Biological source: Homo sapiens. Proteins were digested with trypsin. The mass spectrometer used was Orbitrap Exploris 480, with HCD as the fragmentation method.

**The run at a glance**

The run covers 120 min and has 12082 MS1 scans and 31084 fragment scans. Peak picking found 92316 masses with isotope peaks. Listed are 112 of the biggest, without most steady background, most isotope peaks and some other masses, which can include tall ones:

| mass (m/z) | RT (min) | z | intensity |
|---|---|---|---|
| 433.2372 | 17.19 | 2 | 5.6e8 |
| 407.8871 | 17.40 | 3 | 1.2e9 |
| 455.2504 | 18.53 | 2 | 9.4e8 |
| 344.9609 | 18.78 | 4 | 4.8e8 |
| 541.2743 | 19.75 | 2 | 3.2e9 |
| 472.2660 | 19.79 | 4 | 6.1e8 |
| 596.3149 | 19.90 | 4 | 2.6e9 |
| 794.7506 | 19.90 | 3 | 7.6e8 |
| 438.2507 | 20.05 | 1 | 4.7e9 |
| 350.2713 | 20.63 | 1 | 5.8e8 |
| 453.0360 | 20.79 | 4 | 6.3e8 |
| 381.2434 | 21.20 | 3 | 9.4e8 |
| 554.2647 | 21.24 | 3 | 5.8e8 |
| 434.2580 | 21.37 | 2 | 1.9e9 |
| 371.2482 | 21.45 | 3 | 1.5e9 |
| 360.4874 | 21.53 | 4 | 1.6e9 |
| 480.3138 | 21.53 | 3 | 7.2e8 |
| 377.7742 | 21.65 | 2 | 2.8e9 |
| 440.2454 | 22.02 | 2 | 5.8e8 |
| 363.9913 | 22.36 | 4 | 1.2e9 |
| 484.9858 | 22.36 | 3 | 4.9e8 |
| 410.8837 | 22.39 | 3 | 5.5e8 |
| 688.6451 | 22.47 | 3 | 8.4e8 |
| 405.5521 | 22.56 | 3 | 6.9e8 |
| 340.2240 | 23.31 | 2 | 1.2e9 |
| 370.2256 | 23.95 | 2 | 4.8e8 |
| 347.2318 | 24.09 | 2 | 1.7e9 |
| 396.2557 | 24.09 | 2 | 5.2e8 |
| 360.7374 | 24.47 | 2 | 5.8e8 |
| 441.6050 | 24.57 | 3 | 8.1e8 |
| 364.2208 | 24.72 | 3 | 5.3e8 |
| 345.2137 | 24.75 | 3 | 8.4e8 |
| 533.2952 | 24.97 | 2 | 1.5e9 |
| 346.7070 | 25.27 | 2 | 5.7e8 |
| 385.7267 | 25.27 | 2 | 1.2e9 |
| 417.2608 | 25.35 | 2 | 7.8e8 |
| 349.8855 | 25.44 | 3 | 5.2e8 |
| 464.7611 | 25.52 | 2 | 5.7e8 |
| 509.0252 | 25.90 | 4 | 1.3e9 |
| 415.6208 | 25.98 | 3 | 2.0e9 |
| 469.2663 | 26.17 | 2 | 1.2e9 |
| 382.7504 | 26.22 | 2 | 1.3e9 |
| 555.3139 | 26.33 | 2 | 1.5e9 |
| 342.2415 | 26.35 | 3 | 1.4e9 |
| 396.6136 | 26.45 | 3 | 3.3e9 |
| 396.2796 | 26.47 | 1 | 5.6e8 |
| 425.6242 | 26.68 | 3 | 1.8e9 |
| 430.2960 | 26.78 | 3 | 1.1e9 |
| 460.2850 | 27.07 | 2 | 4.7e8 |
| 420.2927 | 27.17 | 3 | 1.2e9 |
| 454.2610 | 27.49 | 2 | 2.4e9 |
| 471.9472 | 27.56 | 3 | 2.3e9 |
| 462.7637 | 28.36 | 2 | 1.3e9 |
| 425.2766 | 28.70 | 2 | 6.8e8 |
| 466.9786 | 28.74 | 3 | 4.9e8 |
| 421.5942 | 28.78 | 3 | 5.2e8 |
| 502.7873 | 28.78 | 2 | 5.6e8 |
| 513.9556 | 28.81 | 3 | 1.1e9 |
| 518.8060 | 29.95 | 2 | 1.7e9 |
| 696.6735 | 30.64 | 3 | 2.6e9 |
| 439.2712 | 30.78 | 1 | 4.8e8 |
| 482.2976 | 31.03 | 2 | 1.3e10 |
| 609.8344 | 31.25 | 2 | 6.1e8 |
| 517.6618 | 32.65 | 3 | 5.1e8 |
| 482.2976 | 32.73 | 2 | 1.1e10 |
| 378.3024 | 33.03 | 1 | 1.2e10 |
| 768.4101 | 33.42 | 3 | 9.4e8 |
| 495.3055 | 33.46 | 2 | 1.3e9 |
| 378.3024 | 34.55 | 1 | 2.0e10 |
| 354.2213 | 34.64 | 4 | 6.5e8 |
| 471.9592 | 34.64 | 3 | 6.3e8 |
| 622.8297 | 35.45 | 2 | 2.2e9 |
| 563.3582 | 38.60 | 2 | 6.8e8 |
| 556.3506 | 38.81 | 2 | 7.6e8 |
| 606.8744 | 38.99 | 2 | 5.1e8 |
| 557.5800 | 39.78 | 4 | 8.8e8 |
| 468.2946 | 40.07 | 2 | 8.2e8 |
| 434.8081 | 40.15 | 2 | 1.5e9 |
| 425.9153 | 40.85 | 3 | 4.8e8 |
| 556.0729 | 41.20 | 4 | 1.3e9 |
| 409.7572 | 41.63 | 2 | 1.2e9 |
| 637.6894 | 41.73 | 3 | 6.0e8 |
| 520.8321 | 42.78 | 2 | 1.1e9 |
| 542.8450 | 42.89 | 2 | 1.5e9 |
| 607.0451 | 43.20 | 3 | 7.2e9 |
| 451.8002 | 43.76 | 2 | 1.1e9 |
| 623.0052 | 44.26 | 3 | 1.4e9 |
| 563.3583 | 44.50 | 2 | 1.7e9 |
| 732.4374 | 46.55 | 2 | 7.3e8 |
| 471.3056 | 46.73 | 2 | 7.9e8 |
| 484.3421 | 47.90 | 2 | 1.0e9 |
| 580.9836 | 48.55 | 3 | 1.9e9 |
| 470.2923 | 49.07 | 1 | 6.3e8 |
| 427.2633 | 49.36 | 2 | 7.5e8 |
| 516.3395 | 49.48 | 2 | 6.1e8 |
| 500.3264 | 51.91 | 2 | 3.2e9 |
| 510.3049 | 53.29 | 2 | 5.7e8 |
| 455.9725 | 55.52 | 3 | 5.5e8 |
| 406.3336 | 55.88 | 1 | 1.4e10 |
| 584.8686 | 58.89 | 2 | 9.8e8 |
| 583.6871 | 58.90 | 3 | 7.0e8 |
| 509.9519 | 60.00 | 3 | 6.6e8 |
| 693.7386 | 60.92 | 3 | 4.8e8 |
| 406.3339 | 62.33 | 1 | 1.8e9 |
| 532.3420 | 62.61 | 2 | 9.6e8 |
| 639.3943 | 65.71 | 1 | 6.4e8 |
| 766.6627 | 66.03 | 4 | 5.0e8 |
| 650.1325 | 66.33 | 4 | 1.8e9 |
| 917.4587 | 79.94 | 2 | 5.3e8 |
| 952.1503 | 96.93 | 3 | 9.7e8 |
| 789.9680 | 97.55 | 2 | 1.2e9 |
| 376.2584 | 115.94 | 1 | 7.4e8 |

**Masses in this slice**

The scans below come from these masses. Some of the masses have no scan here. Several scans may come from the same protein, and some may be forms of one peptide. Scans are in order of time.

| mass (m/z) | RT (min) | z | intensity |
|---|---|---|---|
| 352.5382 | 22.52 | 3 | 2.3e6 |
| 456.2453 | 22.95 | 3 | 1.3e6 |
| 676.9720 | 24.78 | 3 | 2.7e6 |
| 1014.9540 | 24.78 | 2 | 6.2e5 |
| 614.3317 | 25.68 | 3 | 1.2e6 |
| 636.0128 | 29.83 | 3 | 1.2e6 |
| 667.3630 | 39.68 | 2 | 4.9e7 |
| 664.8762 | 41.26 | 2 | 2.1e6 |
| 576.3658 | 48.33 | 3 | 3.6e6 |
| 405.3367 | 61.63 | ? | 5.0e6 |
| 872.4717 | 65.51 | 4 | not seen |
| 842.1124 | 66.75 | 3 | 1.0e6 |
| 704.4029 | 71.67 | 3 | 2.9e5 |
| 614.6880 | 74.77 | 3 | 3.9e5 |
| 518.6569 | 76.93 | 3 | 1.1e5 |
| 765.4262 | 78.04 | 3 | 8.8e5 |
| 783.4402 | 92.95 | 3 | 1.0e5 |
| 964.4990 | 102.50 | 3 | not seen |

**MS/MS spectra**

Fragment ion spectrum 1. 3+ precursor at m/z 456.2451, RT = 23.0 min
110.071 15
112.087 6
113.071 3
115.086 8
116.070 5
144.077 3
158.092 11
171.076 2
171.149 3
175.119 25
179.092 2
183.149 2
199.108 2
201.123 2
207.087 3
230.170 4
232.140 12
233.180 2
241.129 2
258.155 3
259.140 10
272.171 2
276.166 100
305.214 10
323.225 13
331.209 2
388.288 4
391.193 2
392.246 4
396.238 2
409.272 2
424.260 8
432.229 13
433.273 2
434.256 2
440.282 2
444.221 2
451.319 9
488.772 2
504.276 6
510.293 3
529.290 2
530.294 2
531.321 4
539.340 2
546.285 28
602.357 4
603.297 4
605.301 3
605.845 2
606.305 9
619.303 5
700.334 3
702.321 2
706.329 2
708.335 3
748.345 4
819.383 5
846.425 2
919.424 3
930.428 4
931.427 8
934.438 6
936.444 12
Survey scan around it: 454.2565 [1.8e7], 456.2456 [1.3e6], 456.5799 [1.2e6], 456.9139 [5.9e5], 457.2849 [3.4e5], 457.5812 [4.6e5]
Putative peptide: [+304.2071]-SRAEDLN[+0.9840]TR (confidence 0.99)
Assigned peaks: y2 (276.166), b7^2 (546.285), y1 (175.119), b5^2 (432.229), y1-NH3 (158.092), y2-NH3 (259.140), tag ion (305.214), immonium R-NH3 (112.087), y4 (504.276), y5 (619.303), y7 (819.383), b2-NH3 (531.321), b3-NH3 (602.357), b1 (392.246), y6 (748.345), y2-H2O (258.155), b6^2 (488.772), b5-NH3 (846.425), y3 (391.193)

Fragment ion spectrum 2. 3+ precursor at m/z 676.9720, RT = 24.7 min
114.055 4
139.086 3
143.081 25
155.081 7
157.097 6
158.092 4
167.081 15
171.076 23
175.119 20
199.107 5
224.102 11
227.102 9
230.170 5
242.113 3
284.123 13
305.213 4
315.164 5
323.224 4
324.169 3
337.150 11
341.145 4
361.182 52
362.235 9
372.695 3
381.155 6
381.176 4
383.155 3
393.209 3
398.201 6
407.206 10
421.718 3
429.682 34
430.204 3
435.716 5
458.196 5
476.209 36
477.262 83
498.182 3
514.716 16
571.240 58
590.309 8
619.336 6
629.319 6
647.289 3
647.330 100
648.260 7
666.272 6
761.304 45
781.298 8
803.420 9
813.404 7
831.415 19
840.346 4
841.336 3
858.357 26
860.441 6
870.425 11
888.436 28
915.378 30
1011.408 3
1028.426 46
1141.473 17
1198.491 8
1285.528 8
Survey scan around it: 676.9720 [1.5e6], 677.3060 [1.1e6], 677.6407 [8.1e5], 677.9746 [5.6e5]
Putative peptide: [+304.2071]-GDP[+15.9949]GPSGP[+15.9949]P[+15.9949]GPP[+15.9949]GDDGER (confidence 0.90)
Assigned peaks: b4 (647.330), b2 (477.262), y11^2 (571.240), y3 (361.182), y10 (1028.426), y7 (761.304), y4 (476.209), y8^2 (429.682), y9 (915.378), b7 (888.436), y8 (858.357), internal-P[+15.9949]G-CO (143.081), internal-P[+15.9949]G (171.076), y1 (175.119), b6 (831.415), y11 (1141.473), y10^2 (514.716), internal-GP[+15.9949]P[+15.9949] (284.123), internal-GPS-H2O (224.102), b7-H2O (870.425), b1 (362.235), a6 (803.420), internal-P[+15.9949]P[+15.9949] (227.102), y12 (1198.491), b3 (590.309), y13 (1285.528), b6-H2O (813.404), y6 (648.260), internal-GP (155.081), b4-H2O (629.319), a4 (619.336), y7^2 (381.155), a7 (860.441), internal-P[+15.9949]P[+15.9949]-CO (199.107), y9^2 (458.196), y8-H2O (840.346), internal-GP[+15.9949]P[+15.9949]G (341.145), internal-P[+15.9949]P[+15.9949]GP (381.176), tag ion (305.213), y1-NH3 (158.092), internal-DP[+15.9949]GP (383.155), internal-GPS (242.113), internal-PP[+15.9949]GDD (498.182), y8-NH3 (841.336), y10-NH3 (1011.408)

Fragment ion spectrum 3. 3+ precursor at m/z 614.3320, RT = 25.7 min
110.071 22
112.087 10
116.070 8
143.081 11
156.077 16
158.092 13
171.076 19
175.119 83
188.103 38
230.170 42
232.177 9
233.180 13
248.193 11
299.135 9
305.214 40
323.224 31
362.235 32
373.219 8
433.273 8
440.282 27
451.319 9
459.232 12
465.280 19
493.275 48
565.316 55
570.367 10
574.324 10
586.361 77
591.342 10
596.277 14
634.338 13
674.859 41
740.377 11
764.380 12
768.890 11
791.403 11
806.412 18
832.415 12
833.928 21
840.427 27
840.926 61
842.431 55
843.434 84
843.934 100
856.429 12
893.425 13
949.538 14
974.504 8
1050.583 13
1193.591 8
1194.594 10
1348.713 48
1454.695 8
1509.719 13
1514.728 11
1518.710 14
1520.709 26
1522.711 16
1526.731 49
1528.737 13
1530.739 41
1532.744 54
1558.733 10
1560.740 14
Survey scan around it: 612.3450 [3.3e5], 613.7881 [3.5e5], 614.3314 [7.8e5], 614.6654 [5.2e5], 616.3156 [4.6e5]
Putative peptide: [+304.2071]-GMP[+15.9949]GQTGP[+15.9949]K[+304.2071]GDR (confidence 0.40)
Assigned peaks: y1 (175.119), y10 (1348.713), b2 (493.275), y10^2 (674.859), tag ion (305.214), b1 (362.235), a2 (465.280), y6 (949.538), y7 (1050.583), y1-NH3 (158.092), b5 (791.403), y11^2 (740.377), immonium R-NH3 (112.087), internal-P[+15.9949]GQ (299.135)

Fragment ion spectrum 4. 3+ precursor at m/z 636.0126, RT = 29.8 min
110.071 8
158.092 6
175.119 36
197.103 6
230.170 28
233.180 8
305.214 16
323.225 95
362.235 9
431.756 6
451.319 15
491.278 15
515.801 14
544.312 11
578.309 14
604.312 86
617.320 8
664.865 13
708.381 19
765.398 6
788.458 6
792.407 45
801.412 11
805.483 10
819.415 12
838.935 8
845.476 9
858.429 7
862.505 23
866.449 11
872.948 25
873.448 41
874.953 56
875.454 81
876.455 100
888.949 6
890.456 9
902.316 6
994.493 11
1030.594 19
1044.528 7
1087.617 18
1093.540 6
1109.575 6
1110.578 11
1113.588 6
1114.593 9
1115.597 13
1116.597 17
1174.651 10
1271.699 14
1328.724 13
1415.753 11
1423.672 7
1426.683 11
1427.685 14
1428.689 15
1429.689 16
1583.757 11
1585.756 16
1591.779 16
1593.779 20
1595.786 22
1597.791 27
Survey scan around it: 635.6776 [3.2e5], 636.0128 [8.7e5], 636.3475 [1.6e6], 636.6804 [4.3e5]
Putative peptide: no confident match

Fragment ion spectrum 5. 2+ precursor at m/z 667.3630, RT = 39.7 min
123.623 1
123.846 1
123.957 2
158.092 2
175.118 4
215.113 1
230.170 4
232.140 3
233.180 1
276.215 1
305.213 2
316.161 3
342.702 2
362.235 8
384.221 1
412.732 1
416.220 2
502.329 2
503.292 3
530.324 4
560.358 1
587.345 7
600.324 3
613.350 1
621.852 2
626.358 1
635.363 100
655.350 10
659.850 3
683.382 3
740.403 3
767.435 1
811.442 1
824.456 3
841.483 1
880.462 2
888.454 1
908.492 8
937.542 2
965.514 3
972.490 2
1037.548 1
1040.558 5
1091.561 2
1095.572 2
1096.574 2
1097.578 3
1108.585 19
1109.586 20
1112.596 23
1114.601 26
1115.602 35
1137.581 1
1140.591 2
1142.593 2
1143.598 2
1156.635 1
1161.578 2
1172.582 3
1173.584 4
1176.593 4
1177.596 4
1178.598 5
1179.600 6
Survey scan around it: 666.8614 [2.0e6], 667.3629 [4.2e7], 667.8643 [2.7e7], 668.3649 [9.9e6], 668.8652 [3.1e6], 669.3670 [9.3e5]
Putative peptide: [+304.2071]-GPAGPM[+15.9949]GLTGR (confidence 0.85)
Assigned peaks: prec-CH4SO^2 (635.363), y10-CH4SO (908.492), b1 (362.235), b4 (587.345), b3 (530.324), y1 (175.118), y3-NH3 (316.161), y8-CH4SO (740.403), b7-CH4SO (824.456), y5 (503.292), y2 (232.140), y7-CH4SO (683.382), tag ion (305.213), a3 (502.329), y1-NH3 (158.092), b8-CH4SO (937.542), y10 (972.490), b6-CH4SO (767.435), b7 (888.454), y2-NH3 (215.113), y9-CH4SO (811.442)

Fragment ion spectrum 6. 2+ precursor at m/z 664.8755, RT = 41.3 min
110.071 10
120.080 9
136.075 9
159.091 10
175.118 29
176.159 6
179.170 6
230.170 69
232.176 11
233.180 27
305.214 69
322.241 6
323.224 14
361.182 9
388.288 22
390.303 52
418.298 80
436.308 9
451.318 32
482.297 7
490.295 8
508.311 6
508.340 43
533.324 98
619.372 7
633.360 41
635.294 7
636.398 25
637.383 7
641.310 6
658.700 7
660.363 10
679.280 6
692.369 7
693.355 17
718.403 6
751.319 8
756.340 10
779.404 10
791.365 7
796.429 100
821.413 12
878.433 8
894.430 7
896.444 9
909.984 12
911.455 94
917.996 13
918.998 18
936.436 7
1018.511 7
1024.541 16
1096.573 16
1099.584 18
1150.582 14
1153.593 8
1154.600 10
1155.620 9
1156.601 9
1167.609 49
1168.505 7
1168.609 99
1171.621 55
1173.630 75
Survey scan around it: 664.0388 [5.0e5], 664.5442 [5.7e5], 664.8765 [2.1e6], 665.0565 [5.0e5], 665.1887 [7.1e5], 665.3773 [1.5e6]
Putative peptide: [+304.2071]-LDC[+57.0215]GAGK[+304.2071] (confidence 0.95)
Assigned peaks: y5 (796.429), b2 (533.324), y6 (911.455), b1 (418.298), tag ion (305.214), a1 (390.303), y2 (508.340), y1 (451.318), y4 (636.398), b3 (693.355), b5 (821.413), y5-NH3 (779.404), b6 (878.433), y4-NH3 (619.372), y6-NH3 (894.430)

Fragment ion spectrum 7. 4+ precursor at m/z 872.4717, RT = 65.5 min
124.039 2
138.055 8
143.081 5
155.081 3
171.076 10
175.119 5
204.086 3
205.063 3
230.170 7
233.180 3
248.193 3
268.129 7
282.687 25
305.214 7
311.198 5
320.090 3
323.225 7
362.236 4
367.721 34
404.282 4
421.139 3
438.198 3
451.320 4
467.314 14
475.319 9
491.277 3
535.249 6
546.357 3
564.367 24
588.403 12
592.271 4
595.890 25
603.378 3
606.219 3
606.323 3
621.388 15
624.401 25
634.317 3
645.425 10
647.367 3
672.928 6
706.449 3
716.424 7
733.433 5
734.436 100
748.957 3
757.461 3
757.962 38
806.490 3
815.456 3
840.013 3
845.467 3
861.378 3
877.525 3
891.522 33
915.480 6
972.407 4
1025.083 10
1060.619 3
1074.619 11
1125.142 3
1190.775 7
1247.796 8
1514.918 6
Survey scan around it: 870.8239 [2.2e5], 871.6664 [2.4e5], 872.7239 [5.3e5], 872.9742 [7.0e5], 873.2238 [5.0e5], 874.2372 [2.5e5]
Putative peptide: [+304.2071]-GLLGP[+15.9949]K[+304.2071]GPP[+15.9949]GPP[+15.9949]GPP[+15.9949]GVTGM[+15.9949]DGQP[+15.9949]GP[+15.9949]K[+304.2071] (confidence 0.70)
Assigned peaks: y4 (734.436), b10^2 (757.962), y4^2 (367.721), b13^2 (891.522), b6^2 (595.890), y2^2 (282.687), b7^2 (624.401), y2 (564.367), y3 (621.388), b3 (588.403), b17^2 (1074.619), b16^2 (1025.083), internal-GP[+15.9949] (171.076), b4 (645.425), b2 (475.319), b7 (1247.796), internal-GPP[+15.9949] (268.129), tag ion (305.214), b6 (1190.775), y4-H2O (716.424), internal-PP[+15.9949]GPP[+15.9949]G (535.249), b8^2 (672.928), b10 (1514.918), y3^2 (311.198), internal-GP[+15.9949]-CO (143.081), b1 (362.236), y1 (451.320), internal-GP (155.081), internal-GM[+15.9949]D (320.090), b11^2 (806.490), internal-GM[+15.9949] (205.063), internal-TGM[+15.9949]D (421.139), internal-P[+15.9949]GPP[+15.9949]G (438.198), b10-H2O^2 (748.957), y5-NH3 (845.467), b18^2 (1125.142), y2-H2O (546.357), y3-H2O (603.378)

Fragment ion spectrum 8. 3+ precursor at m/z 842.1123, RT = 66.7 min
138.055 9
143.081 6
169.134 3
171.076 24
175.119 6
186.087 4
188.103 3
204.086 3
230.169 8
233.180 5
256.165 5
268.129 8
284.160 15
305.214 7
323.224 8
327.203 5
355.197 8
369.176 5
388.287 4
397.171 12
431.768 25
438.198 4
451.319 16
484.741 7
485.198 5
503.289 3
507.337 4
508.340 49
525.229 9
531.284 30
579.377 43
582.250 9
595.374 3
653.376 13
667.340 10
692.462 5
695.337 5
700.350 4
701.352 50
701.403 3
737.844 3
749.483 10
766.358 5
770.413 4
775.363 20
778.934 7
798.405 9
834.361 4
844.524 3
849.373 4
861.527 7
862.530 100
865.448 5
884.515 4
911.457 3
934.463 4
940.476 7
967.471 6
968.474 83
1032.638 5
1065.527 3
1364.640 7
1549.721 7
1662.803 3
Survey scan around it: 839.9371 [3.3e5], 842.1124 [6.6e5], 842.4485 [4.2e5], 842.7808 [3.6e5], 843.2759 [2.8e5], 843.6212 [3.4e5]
Putative peptide: [+304.2071]-GH[+15.9949]P[+15.9949]GP[+15.9949]P[+15.9949]GPP[+15.9949]GEQGLP[+15.9949]GLAGK[+304.2071] (confidence 0.75)
Assigned peaks: y6 (862.530), b7 (968.474), y2 (508.340), y3 (579.377), y6^2 (431.768), internal-P[+15.9949]G (171.076), b13^2 (775.363), y1 (451.319), internal-GLP[+15.9949] (284.160), internal-P[+15.9949]GP[+15.9949]P[+15.9949] (397.171), y5 (749.483), b5 (798.405), internal-PP[+15.9949]GEQG (582.250), internal-PP[+15.9949]GEQ (525.229), internal-P[+15.9949]GLA (355.197), internal-P[+15.9949]GP (268.129), a7 (940.476), tag ion (305.214), y13^2 (778.934), b7^2 (484.741), b11 (1364.640), b13 (1549.721), internal-P[+15.9949]G-CO (143.081), y8 (1032.638), y4 (692.462), b13-H2O^2 (766.358), internal-P[+15.9949]GEQG (485.198), internal-QG (186.087), internal-P[+15.9949]GPP[+15.9949]G (438.198), y13-NH3^2 (770.413), b12-H2O^2 (737.844), b8 (1065.527), b14 (1662.803), b6 (911.457)

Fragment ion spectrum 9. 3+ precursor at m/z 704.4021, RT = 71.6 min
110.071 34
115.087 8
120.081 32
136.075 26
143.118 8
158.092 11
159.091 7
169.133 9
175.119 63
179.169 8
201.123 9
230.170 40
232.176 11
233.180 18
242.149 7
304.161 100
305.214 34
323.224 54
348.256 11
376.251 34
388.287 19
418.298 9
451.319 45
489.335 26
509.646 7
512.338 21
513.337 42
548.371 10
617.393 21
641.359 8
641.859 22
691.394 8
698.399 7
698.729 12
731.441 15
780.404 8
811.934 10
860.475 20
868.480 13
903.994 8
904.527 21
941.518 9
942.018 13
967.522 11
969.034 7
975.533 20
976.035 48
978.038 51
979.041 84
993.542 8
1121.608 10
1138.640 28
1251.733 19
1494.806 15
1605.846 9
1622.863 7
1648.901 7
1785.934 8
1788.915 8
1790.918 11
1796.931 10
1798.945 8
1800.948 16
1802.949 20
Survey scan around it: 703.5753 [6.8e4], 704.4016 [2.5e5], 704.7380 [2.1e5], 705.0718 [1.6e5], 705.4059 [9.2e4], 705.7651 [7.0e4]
Putative peptide: [+304.2071]-AIQNEISSLK[+304.2071]DER (confidence 0.99)
Assigned peaks: y2 (304.161), y1 (175.119), tag ion (305.214), b1 (376.251), y7 (1138.640), b2 (489.335), b3 (617.393), b11^2 (904.527), b5 (860.475), y8 (1251.733), y10 (1494.806), b4 (731.441), y12^2 (868.480), prec-NH3^3 (698.729), y1-NH3 (158.092), a1 (348.256), y11^2 (811.934), y7-NH3 (1121.608), y11-NH3 (1605.846), b12^2 (969.034), y11 (1622.863), prec-H2O^3 (698.399)

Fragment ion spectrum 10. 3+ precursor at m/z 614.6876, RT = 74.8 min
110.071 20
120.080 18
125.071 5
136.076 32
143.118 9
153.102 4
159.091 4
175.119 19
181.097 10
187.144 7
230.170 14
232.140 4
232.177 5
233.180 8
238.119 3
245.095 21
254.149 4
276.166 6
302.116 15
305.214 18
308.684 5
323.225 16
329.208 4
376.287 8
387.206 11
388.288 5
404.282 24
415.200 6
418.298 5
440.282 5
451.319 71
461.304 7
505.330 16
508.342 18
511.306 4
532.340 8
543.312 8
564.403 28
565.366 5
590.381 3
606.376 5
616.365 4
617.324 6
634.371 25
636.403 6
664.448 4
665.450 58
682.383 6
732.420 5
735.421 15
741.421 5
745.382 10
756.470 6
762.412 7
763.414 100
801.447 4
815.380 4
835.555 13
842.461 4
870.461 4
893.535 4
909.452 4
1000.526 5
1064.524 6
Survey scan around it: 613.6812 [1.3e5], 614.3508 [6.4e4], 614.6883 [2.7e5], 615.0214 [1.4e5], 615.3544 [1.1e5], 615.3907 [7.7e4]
Putative peptide: [+304.2071]-VTEEPM[+15.9949]GITLK[+304.2071] (confidence 0.99)
Assigned peaks: b4 (763.414), y1 (451.319), y3 (665.450), y2 (564.403), b3 (634.371), b1 (404.282), internal-PM[+15.9949] (245.095), tag ion (305.214), b2 (505.330), internal-PM[+15.9949]G (302.116), a4 (735.421), y5 (835.555), a1 (376.287), b7 (1064.524), internal-PM[+15.9949]GI (415.200), a3 (606.376), b7-CH4SO (1000.526), b3-H2O (616.365), b5-H2O (842.461)

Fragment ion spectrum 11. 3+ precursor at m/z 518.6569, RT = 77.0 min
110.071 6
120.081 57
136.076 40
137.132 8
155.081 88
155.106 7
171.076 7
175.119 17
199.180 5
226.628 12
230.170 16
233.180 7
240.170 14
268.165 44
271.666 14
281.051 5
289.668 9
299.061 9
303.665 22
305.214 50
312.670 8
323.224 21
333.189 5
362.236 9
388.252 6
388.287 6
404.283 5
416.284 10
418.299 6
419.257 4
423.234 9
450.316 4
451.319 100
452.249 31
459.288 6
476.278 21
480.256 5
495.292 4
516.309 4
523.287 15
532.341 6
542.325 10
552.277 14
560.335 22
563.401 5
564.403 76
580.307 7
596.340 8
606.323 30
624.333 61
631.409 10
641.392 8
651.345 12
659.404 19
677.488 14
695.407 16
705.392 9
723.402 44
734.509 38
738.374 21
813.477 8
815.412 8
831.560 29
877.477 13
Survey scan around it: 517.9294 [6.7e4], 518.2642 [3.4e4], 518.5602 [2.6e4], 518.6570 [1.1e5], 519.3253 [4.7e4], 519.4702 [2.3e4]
Putative peptide: [+304.2071]-M[+15.9949]ATVPGLLK[+304.2071] (confidence 0.99)
Assigned peaks: y1 (451.319), internal-PG (155.081), y2 (564.403), b3 (624.333), tag ion (305.214), internal-PGL (268.165), b4 (723.402), y4 (734.509), b1 (452.249), b3-H2O (606.323), y5 (831.560), b3-CH4SO (560.335), b4-CH4SO (659.404), a4 (695.407), b2 (523.287), y3 (677.488), b6 (877.477), y5^2 (416.284), b4-H2O (705.392), b6-CH4SO (813.477), a3 (596.340), b2-CH4SO (459.288), a2 (495.292)

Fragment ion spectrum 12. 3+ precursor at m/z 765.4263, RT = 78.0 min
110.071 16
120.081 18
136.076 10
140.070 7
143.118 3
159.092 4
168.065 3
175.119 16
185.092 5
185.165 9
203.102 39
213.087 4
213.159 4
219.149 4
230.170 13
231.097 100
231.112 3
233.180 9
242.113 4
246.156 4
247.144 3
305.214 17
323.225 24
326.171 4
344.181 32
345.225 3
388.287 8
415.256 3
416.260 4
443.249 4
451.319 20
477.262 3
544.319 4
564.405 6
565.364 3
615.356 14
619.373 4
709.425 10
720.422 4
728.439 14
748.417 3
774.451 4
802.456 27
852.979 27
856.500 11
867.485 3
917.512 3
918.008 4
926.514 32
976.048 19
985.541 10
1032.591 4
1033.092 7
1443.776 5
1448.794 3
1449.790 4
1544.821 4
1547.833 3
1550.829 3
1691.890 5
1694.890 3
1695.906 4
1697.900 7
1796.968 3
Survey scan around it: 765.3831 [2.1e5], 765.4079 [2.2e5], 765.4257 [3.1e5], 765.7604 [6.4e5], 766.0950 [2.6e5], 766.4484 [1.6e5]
Putative peptide: TEIVFTGEK[+304.2071]EQLAQAVAR (confidence 0.99)
Assigned peaks: b2 (231.097), a2 (203.102), b3 (344.181), y14^2 (926.514), y13^2 (852.979), y12^2 (802.456), y15^2 (976.048), immonium F (120.081), tag ion (305.214), y1 (175.119), y7 (728.439), y6 (615.356), y8 (856.500), y9 (985.541), y10^2 (709.425), internal-IV-CO (185.165), y16^2 13C (1033.092), internal-IV (213.159), y14-NH3^2 (918.008), b3-H2O (326.171), y2 (246.156), y4 (416.260), y5 (544.319), y16^2 (1032.591), internal-VF-CO (219.149), internal-GEK[+304.2071] (619.373), b2-H2O (213.087), internal-TGEK[+304.2071] (720.422), b4 (443.249), internal-GEK[+304.2071]E (748.417), internal-VF (247.144), y3 (345.225), a4 (415.256), y14-H2O^2 (917.512)

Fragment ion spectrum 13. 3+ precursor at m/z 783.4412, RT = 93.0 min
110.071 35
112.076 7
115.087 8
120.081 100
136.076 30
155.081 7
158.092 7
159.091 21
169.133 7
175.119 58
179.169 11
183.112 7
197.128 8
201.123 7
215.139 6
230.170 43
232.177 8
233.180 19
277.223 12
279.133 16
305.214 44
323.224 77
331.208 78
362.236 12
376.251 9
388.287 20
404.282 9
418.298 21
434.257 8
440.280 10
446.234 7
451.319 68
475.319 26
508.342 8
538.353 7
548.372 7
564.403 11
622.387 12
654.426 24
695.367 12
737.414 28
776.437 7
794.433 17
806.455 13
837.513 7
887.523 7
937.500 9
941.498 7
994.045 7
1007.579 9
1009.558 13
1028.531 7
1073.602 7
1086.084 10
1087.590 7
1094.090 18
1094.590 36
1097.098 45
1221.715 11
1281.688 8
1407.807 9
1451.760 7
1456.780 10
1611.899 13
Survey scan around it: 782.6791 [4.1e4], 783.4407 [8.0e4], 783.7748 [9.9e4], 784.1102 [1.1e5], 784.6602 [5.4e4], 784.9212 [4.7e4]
Putative peptide: [+304.2071]-GIFN[+0.9840]GFSVTLK[+304.2071]EDGVR (confidence 0.99)
Assigned peaks: immonium F (120.081), y3 (331.208), y1 (175.119), tag ion (305.214), b4 (737.414), b2 (475.319), b5 (794.433), y5-H2O^2 (279.133), y12 (1611.899), y12^2 (806.455), b13^2 (1009.558), b3 (622.387), b1 (362.236), y8 (1221.715), y10 (1407.807), y6 (1007.579), y14^2 (937.500), b15^2 (1087.590), y4 (446.234), y15^2 (994.045), b6 (941.498), b11^2 (887.523), y1-NH3 (158.092), b7 (1028.531)

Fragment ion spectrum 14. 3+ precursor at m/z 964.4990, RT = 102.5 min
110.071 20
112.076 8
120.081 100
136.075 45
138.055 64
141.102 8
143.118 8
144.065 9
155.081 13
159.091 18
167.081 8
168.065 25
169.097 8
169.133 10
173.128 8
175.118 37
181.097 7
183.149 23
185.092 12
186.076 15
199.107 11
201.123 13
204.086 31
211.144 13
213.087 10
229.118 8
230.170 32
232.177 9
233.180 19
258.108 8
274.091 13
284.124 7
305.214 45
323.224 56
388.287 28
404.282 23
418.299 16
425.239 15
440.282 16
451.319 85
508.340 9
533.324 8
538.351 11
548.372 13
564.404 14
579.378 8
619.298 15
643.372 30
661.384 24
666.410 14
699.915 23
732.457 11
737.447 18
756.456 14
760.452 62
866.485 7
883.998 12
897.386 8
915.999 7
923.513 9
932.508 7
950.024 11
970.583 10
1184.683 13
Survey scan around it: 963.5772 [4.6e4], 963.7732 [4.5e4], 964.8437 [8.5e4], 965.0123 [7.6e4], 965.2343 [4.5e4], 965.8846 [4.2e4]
Putative peptide: [+304.2071]-VEQVPIVDIM[+15.9949]FN[+0.9840]DFGEASQK[+304.2071] (confidence 0.85)
Assigned peaks: immonium F (120.081), y1 (451.319), b4 (760.452), tag ion (305.214), b3-H2O (643.372), b3 (661.384), b1 (404.282), y4 (737.447), y5-NH3^2 (425.239), y3 (666.410), b8 (1184.683), a4 (732.457), b6 (970.583), y6 (923.513), y2 (579.378), internal-GEA (258.108), b2 (533.324), y5 (866.485)

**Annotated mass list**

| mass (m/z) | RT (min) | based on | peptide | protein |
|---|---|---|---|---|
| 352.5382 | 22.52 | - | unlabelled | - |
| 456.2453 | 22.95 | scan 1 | [+304.2071]-SRAEDLN[+0.9840]TR | TMED7 (or a close relative) |
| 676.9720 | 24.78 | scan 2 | [+304.2071]-GDP[+15.9949]GPSGP[+15.9949]P[+15.9949]GPP[+15.9949]GDDGER | COL5A1 |
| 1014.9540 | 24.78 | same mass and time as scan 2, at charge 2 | [+304.2071]-GDP[+15.9949]GPSGP[+15.9949]P[+15.9949]GPP[+15.9949]GDDGER | COL5A1 |
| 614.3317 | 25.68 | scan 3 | [+304.2071]-GMP[+15.9949]GQTGP[+15.9949]K[+304.2071]GDR (only a guess) | COL5A1, if the peptide is right |
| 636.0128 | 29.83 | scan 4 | unlabelled | - |
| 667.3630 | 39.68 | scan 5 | [+304.2071]-GPAGPM[+15.9949]GLTGR | COL5A1 |
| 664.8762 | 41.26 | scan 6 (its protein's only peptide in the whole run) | [+304.2071]-LDC[+57.0215]GAGK[+304.2071] | SCRN1 (rests on one peptide) |
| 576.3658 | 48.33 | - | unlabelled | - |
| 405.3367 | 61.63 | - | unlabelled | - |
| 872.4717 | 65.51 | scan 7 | [+304.2071]-GLLGP[+15.9949]K[+304.2071]GPP[+15.9949]GPP[+15.9949]GPP[+15.9949]GVTGM[+15.9949]DGQP[+15.9949]GP[+15.9949]K[+304.2071] (uncertain) | COL5A1, if the peptide is right |
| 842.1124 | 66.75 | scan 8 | [+304.2071]-GH[+15.9949]P[+15.9949]GP[+15.9949]P[+15.9949]GPP[+15.9949]GEQGLP[+15.9949]GLAGK[+304.2071] (uncertain) | COL5A1, if the peptide is right |
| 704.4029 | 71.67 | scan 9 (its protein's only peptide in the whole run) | [+304.2071]-AIQNEISSLK[+304.2071]DER | PLEC (rests on one peptide) |
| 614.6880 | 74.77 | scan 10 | [+304.2071]-VTEEPM[+15.9949]GITLK[+304.2071] | MPP1 |
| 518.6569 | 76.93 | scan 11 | [+304.2071]-M[+15.9949]ATVPGLLK[+304.2071] | MYADM |
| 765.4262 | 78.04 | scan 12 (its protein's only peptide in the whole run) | TEIVFTGEK[+304.2071]EQLAQAVAR | HDLBP (rests on one peptide) |
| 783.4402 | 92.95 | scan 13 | [+304.2071]-GIFN[+0.9840]GFSVTLK[+304.2071]EDGVR | SLC25A3 |
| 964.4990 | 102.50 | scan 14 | [+304.2071]-VEQVPIVDIM[+15.9949]FN[+0.9840]DFGEASQK[+304.2071] | COL5A1 |

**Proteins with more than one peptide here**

- Scans 2, 5 and 14: 3 peptides of Collagen alpha-1(V) chain (COL5A1, P20908). These scans cover residues 559-569, 646-663 and 1807-1826 of its 1838 residues. Scans 3, 7 and 8 may belong here too.